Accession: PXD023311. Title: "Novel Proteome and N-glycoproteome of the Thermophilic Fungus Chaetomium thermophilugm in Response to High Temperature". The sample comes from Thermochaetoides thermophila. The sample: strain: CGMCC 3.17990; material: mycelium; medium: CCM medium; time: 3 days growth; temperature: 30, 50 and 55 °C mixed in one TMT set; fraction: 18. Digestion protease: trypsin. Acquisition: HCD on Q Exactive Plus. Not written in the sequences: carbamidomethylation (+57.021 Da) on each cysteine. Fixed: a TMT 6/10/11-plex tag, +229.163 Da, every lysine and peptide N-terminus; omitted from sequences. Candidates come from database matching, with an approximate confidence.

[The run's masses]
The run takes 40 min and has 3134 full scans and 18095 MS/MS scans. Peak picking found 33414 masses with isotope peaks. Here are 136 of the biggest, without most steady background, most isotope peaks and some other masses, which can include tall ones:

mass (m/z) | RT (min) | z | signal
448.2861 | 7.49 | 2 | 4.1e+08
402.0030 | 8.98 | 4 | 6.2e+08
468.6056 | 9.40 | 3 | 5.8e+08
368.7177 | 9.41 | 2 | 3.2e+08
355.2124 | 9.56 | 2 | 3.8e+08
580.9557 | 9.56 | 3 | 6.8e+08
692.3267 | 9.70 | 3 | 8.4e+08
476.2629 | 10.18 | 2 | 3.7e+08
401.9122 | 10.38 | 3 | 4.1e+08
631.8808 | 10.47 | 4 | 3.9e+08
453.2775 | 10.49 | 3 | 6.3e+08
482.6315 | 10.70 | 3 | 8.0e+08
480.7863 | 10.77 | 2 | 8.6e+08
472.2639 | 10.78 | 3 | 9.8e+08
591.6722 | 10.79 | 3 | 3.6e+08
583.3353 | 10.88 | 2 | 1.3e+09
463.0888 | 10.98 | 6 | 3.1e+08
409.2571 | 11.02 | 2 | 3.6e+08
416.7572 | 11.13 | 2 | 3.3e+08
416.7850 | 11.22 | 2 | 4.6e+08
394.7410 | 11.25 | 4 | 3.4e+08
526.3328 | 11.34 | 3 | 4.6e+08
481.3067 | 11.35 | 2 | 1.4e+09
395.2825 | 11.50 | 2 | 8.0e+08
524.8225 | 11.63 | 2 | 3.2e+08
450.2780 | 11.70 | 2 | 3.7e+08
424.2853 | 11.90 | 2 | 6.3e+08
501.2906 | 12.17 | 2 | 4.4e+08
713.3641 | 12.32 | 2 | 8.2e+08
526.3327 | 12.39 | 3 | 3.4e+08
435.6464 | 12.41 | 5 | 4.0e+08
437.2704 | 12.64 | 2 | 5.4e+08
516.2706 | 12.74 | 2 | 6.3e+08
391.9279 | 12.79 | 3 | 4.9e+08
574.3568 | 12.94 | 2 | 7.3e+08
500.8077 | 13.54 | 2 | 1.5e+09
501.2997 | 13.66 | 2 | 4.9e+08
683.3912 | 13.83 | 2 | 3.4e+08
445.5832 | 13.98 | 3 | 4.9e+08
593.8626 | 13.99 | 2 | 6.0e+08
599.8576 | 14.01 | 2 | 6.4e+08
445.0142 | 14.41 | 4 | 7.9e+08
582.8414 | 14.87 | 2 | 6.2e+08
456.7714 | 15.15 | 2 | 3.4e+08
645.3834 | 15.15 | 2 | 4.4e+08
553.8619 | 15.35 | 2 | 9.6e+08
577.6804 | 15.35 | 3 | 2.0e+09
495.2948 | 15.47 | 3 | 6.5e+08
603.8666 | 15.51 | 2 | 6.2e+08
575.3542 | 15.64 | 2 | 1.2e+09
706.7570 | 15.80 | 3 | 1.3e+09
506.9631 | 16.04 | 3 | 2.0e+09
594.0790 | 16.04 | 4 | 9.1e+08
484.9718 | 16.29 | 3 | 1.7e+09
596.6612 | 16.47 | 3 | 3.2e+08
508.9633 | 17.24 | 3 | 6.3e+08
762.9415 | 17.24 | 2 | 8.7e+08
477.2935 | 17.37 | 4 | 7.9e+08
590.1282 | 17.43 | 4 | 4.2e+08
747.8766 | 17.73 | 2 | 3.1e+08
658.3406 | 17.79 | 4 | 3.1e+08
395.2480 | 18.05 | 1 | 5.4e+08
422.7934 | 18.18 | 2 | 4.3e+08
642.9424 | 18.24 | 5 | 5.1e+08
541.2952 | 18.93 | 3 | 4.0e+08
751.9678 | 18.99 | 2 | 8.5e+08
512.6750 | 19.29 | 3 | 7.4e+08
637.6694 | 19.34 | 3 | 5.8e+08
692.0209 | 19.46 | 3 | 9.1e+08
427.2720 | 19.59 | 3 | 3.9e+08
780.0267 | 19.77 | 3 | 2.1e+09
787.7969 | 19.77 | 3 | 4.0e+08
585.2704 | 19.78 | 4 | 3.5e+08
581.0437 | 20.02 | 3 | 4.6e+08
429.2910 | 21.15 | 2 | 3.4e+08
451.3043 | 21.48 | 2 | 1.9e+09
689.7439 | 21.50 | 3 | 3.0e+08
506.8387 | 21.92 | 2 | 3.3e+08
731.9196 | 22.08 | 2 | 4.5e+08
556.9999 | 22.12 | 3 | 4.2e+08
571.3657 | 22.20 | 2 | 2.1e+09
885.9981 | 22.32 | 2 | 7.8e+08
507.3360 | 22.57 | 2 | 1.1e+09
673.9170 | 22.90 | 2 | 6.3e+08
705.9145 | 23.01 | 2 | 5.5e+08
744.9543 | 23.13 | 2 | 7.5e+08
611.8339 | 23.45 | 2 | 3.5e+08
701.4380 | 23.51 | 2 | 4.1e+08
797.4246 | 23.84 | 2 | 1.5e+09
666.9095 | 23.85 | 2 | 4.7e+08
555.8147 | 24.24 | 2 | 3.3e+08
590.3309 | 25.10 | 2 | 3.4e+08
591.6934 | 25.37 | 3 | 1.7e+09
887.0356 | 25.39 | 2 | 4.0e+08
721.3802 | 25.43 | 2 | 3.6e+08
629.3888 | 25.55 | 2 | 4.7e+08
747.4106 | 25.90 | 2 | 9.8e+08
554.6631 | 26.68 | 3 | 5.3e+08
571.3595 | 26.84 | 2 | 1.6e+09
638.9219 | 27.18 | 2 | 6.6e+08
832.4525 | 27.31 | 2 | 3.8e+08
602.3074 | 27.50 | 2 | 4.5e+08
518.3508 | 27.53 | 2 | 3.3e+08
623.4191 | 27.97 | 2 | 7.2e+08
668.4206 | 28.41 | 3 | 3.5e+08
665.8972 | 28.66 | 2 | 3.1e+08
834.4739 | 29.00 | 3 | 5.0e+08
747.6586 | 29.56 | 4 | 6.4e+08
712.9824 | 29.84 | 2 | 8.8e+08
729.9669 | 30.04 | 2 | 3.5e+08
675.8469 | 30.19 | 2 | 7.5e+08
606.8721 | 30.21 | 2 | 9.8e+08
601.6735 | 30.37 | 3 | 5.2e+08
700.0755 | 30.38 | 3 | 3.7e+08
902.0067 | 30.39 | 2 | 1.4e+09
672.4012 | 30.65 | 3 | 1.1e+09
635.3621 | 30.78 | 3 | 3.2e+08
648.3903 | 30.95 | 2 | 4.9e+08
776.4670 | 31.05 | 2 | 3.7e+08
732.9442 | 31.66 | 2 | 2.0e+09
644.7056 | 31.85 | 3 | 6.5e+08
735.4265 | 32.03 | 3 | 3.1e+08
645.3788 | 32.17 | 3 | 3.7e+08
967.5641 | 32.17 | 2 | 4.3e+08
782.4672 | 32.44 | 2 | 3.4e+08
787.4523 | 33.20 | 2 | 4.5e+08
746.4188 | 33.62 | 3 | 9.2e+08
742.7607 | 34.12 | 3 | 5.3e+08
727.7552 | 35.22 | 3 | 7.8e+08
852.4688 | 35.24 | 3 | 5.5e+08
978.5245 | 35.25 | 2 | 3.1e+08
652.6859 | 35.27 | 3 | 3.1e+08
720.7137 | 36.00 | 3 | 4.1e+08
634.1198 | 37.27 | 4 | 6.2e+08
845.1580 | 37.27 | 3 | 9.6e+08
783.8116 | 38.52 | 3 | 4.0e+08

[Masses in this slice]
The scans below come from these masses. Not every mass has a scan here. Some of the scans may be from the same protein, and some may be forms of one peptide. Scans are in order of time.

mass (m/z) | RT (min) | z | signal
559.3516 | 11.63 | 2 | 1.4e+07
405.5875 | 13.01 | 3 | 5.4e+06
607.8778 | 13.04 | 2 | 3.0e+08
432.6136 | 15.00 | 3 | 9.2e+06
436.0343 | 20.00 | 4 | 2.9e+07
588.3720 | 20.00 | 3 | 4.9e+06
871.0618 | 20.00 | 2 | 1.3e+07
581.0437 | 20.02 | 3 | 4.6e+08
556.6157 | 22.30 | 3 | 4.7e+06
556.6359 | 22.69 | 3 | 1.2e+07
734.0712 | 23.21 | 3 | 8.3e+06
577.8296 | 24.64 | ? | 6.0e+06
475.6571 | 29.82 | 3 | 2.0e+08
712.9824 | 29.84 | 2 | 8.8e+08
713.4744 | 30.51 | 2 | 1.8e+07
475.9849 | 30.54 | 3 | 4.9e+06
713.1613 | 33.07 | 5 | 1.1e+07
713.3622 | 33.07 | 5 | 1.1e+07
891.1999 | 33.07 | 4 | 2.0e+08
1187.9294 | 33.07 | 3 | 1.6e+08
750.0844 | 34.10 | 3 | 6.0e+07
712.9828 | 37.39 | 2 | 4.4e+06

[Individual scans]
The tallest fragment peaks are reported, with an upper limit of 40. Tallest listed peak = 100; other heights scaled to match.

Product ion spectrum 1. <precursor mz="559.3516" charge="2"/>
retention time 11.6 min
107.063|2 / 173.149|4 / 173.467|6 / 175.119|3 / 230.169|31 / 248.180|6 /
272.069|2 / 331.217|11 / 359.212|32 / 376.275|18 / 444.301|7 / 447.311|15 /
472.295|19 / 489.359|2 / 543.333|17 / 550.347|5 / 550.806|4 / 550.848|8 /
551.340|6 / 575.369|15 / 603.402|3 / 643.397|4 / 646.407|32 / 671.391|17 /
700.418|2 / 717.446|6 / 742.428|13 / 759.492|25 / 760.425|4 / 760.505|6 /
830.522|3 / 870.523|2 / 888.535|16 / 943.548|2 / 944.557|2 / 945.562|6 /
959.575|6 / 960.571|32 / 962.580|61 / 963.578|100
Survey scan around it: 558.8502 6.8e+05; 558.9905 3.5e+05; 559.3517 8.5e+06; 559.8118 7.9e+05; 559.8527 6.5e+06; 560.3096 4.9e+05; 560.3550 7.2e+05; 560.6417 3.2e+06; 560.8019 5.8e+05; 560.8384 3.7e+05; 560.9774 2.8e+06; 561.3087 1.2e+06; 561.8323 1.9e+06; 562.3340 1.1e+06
Ranking: no confident match

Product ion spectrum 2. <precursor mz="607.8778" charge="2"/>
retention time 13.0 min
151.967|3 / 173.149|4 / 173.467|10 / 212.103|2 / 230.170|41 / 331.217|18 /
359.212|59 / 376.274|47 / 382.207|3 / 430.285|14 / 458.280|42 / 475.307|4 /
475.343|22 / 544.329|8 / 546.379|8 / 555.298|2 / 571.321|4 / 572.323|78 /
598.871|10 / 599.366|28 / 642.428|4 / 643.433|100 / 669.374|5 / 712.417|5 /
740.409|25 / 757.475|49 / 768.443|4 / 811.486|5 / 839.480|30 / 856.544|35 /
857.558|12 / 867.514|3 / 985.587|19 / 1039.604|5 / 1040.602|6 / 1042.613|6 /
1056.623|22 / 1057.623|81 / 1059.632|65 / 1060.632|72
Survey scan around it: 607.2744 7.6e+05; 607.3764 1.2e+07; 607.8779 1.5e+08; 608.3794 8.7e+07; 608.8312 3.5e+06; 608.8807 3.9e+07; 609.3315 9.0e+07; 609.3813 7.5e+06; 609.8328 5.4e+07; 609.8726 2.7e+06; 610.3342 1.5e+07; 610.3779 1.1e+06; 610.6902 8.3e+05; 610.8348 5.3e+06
Ranking:
- EVNPAVK, probability 99%
Protein: Septin-like protein (CTHT_0032480, G0S572, Chaetomium thermophilum)
Ions assigned: y4 = 643.433; b3 = 572.323; b1 = 359.212; y5 = 757.475; y1 = 376.274; b2 = 458.280; tag ion = 230.170; y6 = 856.544; b6 = 839.480; prec-NH3++ = 599.366; b5 = 740.409; y2 = 475.343; a1 = 331.217; a2 = 430.285; prec-H2O++ = 598.871; a3 = 544.329; y3 = 546.379; a6 = 811.486; a5 = 712.417; b4 = 669.374; int(VNPA) = 382.207; int(NP) = 212.103; b3-NH3 = 555.298

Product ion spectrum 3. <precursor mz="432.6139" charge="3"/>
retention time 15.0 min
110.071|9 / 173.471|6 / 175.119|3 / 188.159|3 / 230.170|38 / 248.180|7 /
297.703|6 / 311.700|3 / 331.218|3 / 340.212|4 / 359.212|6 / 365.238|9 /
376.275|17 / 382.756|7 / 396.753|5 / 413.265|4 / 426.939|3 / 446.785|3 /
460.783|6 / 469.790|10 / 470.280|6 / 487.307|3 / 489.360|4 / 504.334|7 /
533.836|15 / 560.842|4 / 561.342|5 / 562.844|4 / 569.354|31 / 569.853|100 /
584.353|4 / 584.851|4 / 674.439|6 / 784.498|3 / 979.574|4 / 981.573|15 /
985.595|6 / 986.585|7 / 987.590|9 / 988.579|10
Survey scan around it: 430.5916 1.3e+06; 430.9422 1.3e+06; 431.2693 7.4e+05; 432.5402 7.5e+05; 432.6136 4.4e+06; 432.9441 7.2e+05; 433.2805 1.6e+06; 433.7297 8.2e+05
Ranking:
- VHRLGQK, probability 45%
- another sequence or form, probability 55%
Protein: Helicase-like protein (CTHT_0029490, G0S861, Chaetomium thermophilum), if the peptide is right
Ions assigned: tag ion = 230.170; y1 = 376.275; imm H = 110.071; y2 = 504.334; y4 = 674.439; b6++ = 460.783; b5++ = 396.753; prec-NH3+++ = 426.939; b3++ = 311.700; y2-NH3 = 487.307

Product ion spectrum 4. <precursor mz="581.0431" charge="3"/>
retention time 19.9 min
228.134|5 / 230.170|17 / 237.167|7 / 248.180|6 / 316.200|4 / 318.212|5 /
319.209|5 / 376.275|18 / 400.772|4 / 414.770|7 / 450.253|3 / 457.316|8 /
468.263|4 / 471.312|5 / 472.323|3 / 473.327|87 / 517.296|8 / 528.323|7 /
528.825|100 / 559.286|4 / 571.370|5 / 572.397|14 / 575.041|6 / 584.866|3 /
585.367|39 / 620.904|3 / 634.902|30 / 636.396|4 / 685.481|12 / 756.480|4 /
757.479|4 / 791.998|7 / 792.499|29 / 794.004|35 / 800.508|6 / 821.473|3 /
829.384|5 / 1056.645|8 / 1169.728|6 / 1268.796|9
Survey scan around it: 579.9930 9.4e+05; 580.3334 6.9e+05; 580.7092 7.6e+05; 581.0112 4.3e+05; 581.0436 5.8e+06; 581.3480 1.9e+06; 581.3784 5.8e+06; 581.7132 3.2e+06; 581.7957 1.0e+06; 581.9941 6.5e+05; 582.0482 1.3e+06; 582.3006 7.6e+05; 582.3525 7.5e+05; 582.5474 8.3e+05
Ranking:
- KGPSLDIVPK, probability 99%
Protein: Septin-like protein (CTHT_0032480, G0S572, Chaetomium thermophilum)
Ions assigned: b6++ = 528.825; y2 = 473.327; b7++ = 585.367; b8++ = 634.902; y1 = 376.275; tag ion = 230.170; y3 = 572.397; y4 = 685.481; b8 = 1268.796; b6 = 1056.645; b4++ = 414.770; y2++ = 237.167; y5 = 800.508; b7 = 1169.728; prec-H2O+++ = 575.041; b5++ = 471.312

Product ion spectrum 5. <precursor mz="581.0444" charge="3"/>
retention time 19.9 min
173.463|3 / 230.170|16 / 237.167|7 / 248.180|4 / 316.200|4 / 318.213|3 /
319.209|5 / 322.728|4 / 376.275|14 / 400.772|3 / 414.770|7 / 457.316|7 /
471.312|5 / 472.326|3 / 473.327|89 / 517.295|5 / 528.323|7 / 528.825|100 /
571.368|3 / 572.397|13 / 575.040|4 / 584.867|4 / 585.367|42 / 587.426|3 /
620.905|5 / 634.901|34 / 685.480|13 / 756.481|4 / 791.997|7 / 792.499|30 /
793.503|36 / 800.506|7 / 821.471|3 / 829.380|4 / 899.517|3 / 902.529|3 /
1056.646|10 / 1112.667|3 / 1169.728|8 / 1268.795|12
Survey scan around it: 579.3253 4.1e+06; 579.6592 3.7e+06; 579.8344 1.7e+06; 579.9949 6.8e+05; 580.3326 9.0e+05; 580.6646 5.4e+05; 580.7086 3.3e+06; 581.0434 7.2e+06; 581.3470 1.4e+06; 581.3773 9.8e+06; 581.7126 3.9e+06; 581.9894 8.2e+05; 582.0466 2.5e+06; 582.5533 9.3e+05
Same precursor as scan 4 and at about the same time. Shared peaks include that scan's b8, b8++, y1, y2, y2++, y3, y4 and y5.
Ranking:
- KGPSLDIVPK, probability 99%
Protein: Septin-like protein (CTHT_0032480, G0S572, Chaetomium thermophilum)
Ions assigned: b6++ = 528.825; y2 = 473.327; b7++ = 585.367; b8++ = 634.901; tag ion = 230.170; y1 = 376.275; y3 = 572.397; y4 = 685.480; b8 = 1268.795; b6 = 1056.646; b7 = 1169.728; b4++ = 414.770; y5 = 800.506; y2++ = 237.167; b5++ = 471.312; prec-H2O+++ = 575.040; b2++ = 322.728; b1 = 587.426

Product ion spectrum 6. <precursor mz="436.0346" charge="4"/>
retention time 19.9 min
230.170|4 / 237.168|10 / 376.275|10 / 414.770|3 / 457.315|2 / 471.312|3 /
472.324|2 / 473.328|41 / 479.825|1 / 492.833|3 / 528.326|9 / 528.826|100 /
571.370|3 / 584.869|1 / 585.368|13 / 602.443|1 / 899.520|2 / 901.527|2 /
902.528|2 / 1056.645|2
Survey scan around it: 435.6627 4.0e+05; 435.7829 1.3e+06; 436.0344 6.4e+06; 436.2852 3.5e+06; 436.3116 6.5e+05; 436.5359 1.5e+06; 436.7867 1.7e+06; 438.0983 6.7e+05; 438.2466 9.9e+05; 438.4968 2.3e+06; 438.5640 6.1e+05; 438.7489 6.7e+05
Same neutral mass as scan 4, in a different charge state and at about the same time. The peaks in common include scan 4's b4++, b5++, b6, b6++, b7++, y1, y2 and y2++.
Ranking:
- KGPSLDIVPK, probability 99%
Protein: Septin-like protein (CTHT_0032480, G0S572, Chaetomium thermophilum)
Ions assigned: b6++ = 528.826; y2 = 473.328; b7++ = 585.368; y1 = 376.275; y2++ = 237.168; tag ion = 230.170; b5++ = 471.312; b4++ = 414.770; b6 = 1056.645

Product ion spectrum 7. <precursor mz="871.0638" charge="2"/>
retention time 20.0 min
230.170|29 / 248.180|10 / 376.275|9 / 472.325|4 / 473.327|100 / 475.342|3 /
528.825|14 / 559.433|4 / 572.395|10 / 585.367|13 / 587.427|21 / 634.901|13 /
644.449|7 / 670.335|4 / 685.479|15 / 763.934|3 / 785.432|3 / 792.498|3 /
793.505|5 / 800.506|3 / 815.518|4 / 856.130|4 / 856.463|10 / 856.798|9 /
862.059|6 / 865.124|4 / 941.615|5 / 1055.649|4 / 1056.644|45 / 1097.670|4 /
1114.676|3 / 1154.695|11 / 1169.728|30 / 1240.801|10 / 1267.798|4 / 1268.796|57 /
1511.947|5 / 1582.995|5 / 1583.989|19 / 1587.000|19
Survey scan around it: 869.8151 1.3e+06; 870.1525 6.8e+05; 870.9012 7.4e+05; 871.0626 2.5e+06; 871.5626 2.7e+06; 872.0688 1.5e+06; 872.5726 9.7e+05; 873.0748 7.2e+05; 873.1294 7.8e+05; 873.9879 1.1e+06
Same neutral mass as scan 5, at another charge and at about the same time. Shared peaks include that scan's b7++, b8, b8++, y1, y2, y3, y4 and y5.
Ranking:
- KGPSLDIVPK, probability 99%
Protein: Septin-like protein (CTHT_0032480, G0S572, Chaetomium thermophilum)
Ions assigned: y2 = 473.327; b8 = 1268.796; b6 = 1056.644; b7 = 1169.728; tag ion = 230.170; b1 = 587.427; y4 = 685.479; b6++ = 528.825; b8++ = 634.901; b7++ = 585.367; y9 = 1154.695; y3 = 572.395; a8 = 1240.801; y1 = 376.275; b2 = 644.449; prec-H2O++ = 862.059; b5 = 941.615; y8 = 1097.670; a1 = 559.433; y5 = 800.506

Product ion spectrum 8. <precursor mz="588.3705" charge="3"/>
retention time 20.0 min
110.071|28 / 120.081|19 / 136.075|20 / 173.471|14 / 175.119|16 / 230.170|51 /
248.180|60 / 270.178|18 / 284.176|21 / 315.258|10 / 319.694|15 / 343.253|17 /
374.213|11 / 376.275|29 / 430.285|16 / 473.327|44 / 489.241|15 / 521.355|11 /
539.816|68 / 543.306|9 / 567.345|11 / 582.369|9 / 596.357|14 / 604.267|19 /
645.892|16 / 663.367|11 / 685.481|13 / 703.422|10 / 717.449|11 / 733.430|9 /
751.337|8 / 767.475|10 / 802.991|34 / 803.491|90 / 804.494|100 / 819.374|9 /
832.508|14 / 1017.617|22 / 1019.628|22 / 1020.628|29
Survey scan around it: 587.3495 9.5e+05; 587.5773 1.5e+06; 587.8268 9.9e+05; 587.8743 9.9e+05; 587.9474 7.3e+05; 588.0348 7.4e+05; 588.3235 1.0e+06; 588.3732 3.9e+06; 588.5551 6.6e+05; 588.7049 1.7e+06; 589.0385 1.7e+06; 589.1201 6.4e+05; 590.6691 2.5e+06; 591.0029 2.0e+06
Ranking:
- KGPSLDIVPK plus a sodium ion in place of a proton (+21.982 Da), site not determined, probability 40%
- another sequence or form, probability 60%
Protein: Septin-like protein (CTHT_0032480, G0S572, Chaetomium thermophilum), if the peptide is right
Ions assigned: b6++ = 539.816; tag ion = 230.170; y2 = 473.327; y1 = 376.275; b8++ = 645.892; b7++ = 596.357; y4 = 685.481; prec-H2O+++ = 582.369

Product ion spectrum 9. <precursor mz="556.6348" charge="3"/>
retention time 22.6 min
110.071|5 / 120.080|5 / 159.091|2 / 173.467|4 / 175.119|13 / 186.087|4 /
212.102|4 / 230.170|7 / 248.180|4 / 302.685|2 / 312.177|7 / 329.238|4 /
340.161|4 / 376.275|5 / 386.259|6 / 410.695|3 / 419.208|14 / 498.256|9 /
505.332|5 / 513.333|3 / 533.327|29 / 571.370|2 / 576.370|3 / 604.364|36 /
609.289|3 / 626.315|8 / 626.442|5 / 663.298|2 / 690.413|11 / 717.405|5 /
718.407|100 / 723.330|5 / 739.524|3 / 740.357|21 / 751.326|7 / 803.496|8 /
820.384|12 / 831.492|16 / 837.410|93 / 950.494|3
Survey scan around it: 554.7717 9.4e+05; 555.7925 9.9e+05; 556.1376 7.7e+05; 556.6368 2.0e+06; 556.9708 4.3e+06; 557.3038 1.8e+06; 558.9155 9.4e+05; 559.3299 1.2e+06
Ranking:
- VGFANLPNQWHR, probability 99%
Protein: Septin-like protein (CTHT_0032480, G0S572, Chaetomium thermophilum)
Ions assigned: b5 = 718.407; y6 = 837.410; b4 = 604.364; b3 = 533.327; y5 = 740.357; b6 = 831.492; y6++ = 419.208; y1 = 175.119; y6-NH3 = 820.384; a5 = 690.413; y3 = 498.256; y4 = 626.315; a6 = 803.496; tag ion = 230.170; y2 = 312.177; b2 = 386.259; y5-NH3 = 723.330; imm F = 120.080; imm H = 110.071; a3 = 505.332; int(PNQ) = 340.161; b1 = 329.238; int(PN) = 212.102; int(AN) = 186.087; a4 = 576.370; y6-NH3++ = 410.695; y4-NH3 = 609.289; y7 = 950.494; imm W = 159.091; int(PNQWH) = 663.298

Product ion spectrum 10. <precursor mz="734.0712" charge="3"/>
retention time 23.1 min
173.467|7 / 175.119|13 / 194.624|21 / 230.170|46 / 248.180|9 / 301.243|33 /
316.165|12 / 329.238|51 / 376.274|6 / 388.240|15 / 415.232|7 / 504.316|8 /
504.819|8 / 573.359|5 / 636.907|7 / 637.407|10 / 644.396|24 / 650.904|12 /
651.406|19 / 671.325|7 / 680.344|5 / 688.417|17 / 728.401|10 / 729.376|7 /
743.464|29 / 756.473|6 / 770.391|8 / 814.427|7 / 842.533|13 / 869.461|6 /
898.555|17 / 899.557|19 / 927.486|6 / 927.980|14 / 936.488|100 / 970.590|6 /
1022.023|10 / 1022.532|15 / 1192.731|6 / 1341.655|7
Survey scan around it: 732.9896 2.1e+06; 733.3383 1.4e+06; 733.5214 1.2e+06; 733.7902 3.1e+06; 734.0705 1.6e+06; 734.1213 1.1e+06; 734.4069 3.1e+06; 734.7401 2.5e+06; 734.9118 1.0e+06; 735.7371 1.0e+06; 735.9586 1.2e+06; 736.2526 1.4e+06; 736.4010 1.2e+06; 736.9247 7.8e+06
Ranking:
- VPFAVVGANTEVVNADGRR, probability 99%
Protein: Septin-like protein (CTHT_0032480, G0S572, Chaetomium thermophilum)
Ions assigned: y18++ = 936.488; b1 = 329.238; tag ion = 230.170; a1 = 301.243; b5 = 743.464; b4 = 644.396; y3++ = 194.624; b7 = 899.557; y3 = 388.240; y18-NH3++ = 927.980; y1 = 175.119; b6 = 842.533; int(PFA) = 316.165; prec-NH3+++ = 728.401; y7-NH3 = 770.391; int(PFAV) = 415.232; y14++ = 729.376; y6-NH3 = 671.325; y16++ = 814.427; y13-NH3 = 1341.655; b8 = 970.590; y18-H2O++ = 927.486; y8-NH3 = 869.461; b3 = 573.359

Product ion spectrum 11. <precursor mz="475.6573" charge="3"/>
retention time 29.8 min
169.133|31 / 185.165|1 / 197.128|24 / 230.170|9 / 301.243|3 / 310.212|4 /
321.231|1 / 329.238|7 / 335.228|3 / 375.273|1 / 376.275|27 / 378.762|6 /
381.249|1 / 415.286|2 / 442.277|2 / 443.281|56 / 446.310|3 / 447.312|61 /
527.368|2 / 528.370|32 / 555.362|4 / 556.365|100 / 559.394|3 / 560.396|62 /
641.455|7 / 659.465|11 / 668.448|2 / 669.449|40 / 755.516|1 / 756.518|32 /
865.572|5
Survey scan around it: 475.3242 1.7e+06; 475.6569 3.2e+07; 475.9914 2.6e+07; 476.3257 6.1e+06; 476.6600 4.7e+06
Ranking:
- VNLIPVIAK, probability 99%
Protein: Septin-like protein (CTHT_0032480, G0S572, Chaetomium thermophilum)
Ions assigned: b3 = 556.365; y3 = 560.396; y2 = 447.312; b2 = 443.281; b4 = 669.449; a3 = 528.370; y5 = 756.518; int(PV-CO) = 169.133; y1 = 376.275; int(PV) = 197.128; y4 = 659.465; tag ion = 230.170; b1 = 329.238; y4-H2O = 641.455; y5++ = 378.762; b6 = 865.572; int(IPV) = 310.212; a1 = 301.243; a2 = 415.286; int(PVIA) = 381.249

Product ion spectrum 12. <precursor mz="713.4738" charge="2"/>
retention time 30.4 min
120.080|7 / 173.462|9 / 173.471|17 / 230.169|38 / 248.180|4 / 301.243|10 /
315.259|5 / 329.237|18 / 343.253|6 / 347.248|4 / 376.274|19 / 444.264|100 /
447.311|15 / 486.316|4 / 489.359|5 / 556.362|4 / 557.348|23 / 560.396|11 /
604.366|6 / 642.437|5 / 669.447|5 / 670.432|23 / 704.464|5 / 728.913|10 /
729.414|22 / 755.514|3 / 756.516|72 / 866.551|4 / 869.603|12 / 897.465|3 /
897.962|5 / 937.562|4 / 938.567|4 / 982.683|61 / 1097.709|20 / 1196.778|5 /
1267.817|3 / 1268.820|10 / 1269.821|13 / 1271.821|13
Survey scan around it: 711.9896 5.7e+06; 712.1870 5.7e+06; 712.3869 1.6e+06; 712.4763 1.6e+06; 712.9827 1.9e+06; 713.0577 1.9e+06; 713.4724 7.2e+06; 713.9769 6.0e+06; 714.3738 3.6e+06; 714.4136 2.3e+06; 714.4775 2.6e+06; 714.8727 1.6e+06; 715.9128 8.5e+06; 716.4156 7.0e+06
Against scan 11, the neutral mass is about 0.98 Da heavier. The peaks in common include that scan's b1, y1, y2, y3 and y5. Moved by the same mass: that scan's b2 to 444.264, b3 to 557.348, b4 to 670.432, b6 to 866.551.
Ranking:
- VN[+0.9840]LIPVIAK, probability 99%
Protein: Septin-like protein (CTHT_0032480, G0S572, Chaetomium thermophilum)
Ions assigned: b2 = 444.264; y5 = 756.516; y7 = 982.683; tag ion = 230.169; b4 = 670.432; b3 = 557.348; y8 = 1097.709; y1 = 376.274; b1 = 329.237; y2 = 447.311; y6 = 869.603; y3 = 560.396; a1 = 301.243; prec-H2O++ = 704.464; y4-NH3 = 642.437; b6 = 866.551

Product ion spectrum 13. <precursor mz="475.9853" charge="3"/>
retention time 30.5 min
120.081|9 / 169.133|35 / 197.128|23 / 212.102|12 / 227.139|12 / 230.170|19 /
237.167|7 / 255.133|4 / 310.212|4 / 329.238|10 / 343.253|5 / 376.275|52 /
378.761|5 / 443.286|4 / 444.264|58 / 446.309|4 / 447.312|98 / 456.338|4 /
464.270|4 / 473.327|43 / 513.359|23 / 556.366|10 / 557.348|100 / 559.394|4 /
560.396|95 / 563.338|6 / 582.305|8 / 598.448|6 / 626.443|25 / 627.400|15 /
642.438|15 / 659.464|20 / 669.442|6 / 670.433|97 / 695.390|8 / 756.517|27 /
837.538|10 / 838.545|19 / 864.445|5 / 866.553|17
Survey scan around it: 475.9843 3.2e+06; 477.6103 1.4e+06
Same neutral mass as scan 12, in a different charge state and at about the same time. Shared peaks include that scan's b2, b3, b4, b6, y1, y2, y3 and y5.
Ranking:
- VN[+0.9840]LIPVIAK, probability 99%
Protein: Septin-like protein (CTHT_0032480, G0S572, Chaetomium thermophilum)
Ions assigned: b3 = 557.348; y2 = 447.312; b4 = 670.433; y3 = 560.396; b2 = 444.264; y1 = 376.275; int(PV-CO) = 169.133; y5 = 756.517; int(PV) = 197.128; y4 = 659.464; tag ion = 230.170; b6 = 866.553; y4-NH3 = 642.438; b1 = 329.238; y5++ = 378.761; int(IPV) = 310.212

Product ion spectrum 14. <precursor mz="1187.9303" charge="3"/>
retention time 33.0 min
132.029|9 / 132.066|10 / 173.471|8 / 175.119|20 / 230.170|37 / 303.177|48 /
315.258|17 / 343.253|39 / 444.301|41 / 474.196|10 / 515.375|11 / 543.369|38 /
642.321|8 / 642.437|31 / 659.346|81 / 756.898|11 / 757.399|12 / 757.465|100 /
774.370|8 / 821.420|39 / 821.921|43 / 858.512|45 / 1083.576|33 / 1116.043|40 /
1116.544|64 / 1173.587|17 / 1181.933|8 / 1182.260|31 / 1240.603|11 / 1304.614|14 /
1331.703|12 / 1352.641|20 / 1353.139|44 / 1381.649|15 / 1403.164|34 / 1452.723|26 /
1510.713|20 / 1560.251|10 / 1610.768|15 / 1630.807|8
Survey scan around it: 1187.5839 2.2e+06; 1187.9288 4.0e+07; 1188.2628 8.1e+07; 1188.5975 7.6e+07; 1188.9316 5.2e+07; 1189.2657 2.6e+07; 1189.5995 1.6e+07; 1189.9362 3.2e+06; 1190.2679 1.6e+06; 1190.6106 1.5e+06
Ranking:
- LTVVDTPGFGDFVNNDESWRPIVDNIEQR, probability 99%
Protein: Septin-like protein (CTHT_0032480, G0S572, Chaetomium thermophilum)
Ions assigned: b5 = 757.465; y5 = 659.346; y18++ iso1 = 1116.544; y2 = 303.177; b6 = 858.512; y23++ iso1 = 1353.139; y13++ iso1 = 821.921; b2 = 444.301; y18++ = 1116.043; y13++ = 821.420; b1 = 343.253; b3 = 543.369; tag ion = 230.170; y24++ = 1403.164; y9 = 1083.576; prec-NH3+++ = 1182.260; b4 = 642.437; y1 = 175.119; y23++ = 1352.641; a1 = 315.258; b11 = 1331.703; y12++ iso1 = 757.399; a3 = 515.375; y12++ = 756.898; int(PGFGD) = 474.196; y6 = 774.370; prec-H2O+++ = 1181.933; y5-NH3 = 642.321

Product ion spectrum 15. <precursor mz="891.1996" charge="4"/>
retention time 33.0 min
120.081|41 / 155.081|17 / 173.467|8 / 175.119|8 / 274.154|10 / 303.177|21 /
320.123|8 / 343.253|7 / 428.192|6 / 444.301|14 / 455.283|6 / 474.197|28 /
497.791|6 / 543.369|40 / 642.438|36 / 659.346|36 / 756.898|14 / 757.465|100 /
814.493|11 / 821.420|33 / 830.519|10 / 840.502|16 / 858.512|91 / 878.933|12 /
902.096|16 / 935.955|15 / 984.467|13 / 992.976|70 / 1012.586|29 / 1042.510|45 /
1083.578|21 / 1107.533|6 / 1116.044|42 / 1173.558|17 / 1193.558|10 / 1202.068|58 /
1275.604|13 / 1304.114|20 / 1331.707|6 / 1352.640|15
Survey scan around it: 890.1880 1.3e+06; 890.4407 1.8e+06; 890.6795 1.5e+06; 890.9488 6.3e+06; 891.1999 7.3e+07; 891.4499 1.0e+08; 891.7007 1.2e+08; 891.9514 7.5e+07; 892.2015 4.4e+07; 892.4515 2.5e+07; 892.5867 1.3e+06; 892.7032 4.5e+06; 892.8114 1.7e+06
Same neutral mass as scan 14, at another charge and at about the same time. The peaks in common include scan 14's y1, y2, y5, y9, y12++, y13++, y18++ and y23++.
Ranking:
- LTVVDTPGFGDFVNNDESWRPIVDNIEQR, probability 99%
Protein: Septin-like protein (CTHT_0032480, G0S572, Chaetomium thermophilum)
Ions assigned: b5 = 757.465; b6 = 858.512; y16++ = 992.976; y20++ = 1202.068; y17++ = 1042.510; y18++ = 1116.044; imm F = 120.081; b3 = 543.369; y5 = 659.346; b4 = 642.438; y13++ = 821.420; b8 = 1012.586; int(PGFGD) = 474.197; y9 = 1083.578; y2 = 303.177; y22++ = 1304.114; y19++ = 1173.558; int(PG) = 155.081; b6-H2O = 840.502; y23+++ = 902.096; y23++ = 1352.640; y15++ = 935.955; b2 = 444.301; y12++ = 756.898; y16-NH3++ = 984.467; y21++ = 1275.604; y14++ = 878.933; y20-NH3++ = 1193.558; a6 = 830.519; int(FGD) = 320.123; y1 = 175.119; b1 = 343.253; b11 = 1331.707; y18-NH3++ = 1107.533

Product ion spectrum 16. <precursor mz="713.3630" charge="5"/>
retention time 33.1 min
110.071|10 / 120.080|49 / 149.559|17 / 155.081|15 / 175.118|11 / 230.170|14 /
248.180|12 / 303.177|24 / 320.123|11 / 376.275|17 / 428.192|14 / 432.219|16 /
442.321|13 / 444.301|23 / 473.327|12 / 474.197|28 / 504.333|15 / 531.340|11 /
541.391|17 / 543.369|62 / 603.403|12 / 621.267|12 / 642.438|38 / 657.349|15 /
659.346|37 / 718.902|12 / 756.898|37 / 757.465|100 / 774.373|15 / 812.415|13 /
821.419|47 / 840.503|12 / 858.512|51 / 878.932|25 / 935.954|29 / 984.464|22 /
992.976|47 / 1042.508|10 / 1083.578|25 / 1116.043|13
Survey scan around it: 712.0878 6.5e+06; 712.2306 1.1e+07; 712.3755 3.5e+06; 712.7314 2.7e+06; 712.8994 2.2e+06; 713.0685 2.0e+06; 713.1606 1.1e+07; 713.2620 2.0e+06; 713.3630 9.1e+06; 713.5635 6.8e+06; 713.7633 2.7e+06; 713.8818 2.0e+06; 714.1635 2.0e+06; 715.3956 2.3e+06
Ranking:
- LTVVDTPGFGDFVNNDESWRPIVDNIEQR picked at isotope +1, probability 99%
Protein: Septin-like protein (CTHT_0032480, G0S572, Chaetomium thermophilum)
Ions assigned: b5 = 757.465; b3 = 543.369; b6 = 858.512; imm F = 120.080; y13++ = 821.419; y16++ = 992.976; b4 = 642.438; y12++ = 756.898; y5 = 659.346; y15++ = 935.954; int(PGFGD) = 474.197; y9 = 1083.578; y14++ = 878.932; y2 = 303.177; b2 = 444.301; y16-NH3++ = 984.464; y3 = 432.219; y6 = 774.373; int(PG) = 155.081; tag ion = 230.170; y18++ = 1116.043; y13-H2O++ = 812.415; int(PGFGDF) = 621.267; b6-H2O = 840.503; int(FGD) = 320.123; y1 = 175.118; y17++ = 1042.508

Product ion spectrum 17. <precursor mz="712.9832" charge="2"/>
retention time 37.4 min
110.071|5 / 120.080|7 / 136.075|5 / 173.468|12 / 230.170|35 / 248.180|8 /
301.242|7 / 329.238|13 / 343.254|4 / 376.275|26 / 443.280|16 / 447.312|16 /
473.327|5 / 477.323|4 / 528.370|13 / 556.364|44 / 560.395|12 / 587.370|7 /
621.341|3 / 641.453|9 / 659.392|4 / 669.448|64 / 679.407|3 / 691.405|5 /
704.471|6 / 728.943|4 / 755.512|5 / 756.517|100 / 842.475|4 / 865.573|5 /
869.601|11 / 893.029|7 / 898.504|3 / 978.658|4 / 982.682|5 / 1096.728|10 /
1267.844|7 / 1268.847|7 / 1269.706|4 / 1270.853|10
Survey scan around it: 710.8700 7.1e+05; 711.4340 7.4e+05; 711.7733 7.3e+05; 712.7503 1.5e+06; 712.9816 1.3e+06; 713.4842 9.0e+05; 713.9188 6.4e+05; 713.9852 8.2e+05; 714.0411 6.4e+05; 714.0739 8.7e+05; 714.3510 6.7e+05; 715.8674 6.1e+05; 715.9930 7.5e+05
The same neutral mass as scan 11, at another charge, but 8 min later. The peaks in common include that scan's b2, b3, b4, b6, y1, y2, y3 and y5.
Ranking:
- VNLIPVIAK, probability 99%
Protein: Septin-like protein (CTHT_0032480, G0S572, Chaetomium thermophilum)
Ions assigned: y5 = 756.517; b4 = 669.448; b3 = 556.364; tag ion = 230.170; y1 = 376.275; b2 = 443.280; y2 = 447.312; a3 = 528.370; b1 = 329.238; y3 = 560.395; y6 = 869.601; y8 = 1096.728; y4-H2O = 641.453; a1 = 301.242; prec-NH3++ = 704.471; b6 = 865.573; y7 = 982.682; b7 = 978.658

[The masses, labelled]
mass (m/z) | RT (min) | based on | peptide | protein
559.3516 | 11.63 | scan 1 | unknown | -
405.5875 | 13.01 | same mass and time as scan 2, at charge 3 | EVNPAVK | Septin-like protein (G0S572)
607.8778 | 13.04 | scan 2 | EVNPAVK | Septin-like protein (G0S572)
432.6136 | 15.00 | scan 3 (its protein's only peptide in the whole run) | VHRLGQK (only a guess) | Helicase-like protein (G0S861), if the peptide is right (rests on one peptide)
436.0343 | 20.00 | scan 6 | KGPSLDIVPK | Septin-like protein (G0S572)
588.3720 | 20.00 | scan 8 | KGPSLDIVPK, carrying a sodium ion in place of a proton (+21.982 Da) at an undetermined site (only a guess) | Septin-like protein (G0S572), if the peptide is right
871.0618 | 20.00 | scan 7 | KGPSLDIVPK | Septin-like protein (G0S572)
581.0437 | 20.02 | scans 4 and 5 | KGPSLDIVPK | Septin-like protein (G0S572)
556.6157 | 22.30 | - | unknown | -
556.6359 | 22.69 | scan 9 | VGFANLPNQWHR | Septin-like protein (G0S572)
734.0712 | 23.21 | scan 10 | VPFAVVGANTEVVNADGRR | Septin-like protein (G0S572)
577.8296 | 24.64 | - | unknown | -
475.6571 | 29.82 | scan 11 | VNLIPVIAK | Septin-like protein (G0S572)
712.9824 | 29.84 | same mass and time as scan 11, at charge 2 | VNLIPVIAK | Septin-like protein (G0S572)
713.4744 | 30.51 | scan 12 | VN[+0.9840]LIPVIAK | Septin-like protein (G0S572)
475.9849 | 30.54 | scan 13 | VN[+0.9840]LIPVIAK | Septin-like protein (G0S572)
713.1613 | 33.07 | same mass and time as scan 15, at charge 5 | LTVVDTPGFGDFVNNDESWRPIVDNIEQR | Septin-like protein (G0S572)
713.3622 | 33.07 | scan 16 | LTVVDTPGFGDFVNNDESWRPIVDNIEQR picked at isotope +1 | Septin-like protein (G0S572)
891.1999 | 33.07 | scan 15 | LTVVDTPGFGDFVNNDESWRPIVDNIEQR | Septin-like protein (G0S572)
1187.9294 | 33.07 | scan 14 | LTVVDTPGFGDFVNNDESWRPIVDNIEQR | Septin-like protein (G0S572)
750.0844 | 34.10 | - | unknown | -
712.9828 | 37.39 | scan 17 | VNLIPVIAK | Septin-like protein (G0S572)

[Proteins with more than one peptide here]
- Scans 2, 4, 5, 6, 7, 9, 10, 11, 12, 13, 14, 15, 16 and 17: 6 peptides of Septin-like protein (CTHT_0032480, G0S572, Chaetomium thermophilum). These scans cover residues 188-199, 239-248, 268-296, 346-354, 405-423 and 490-496 of its 580 residues. Scan 8 may belong here too.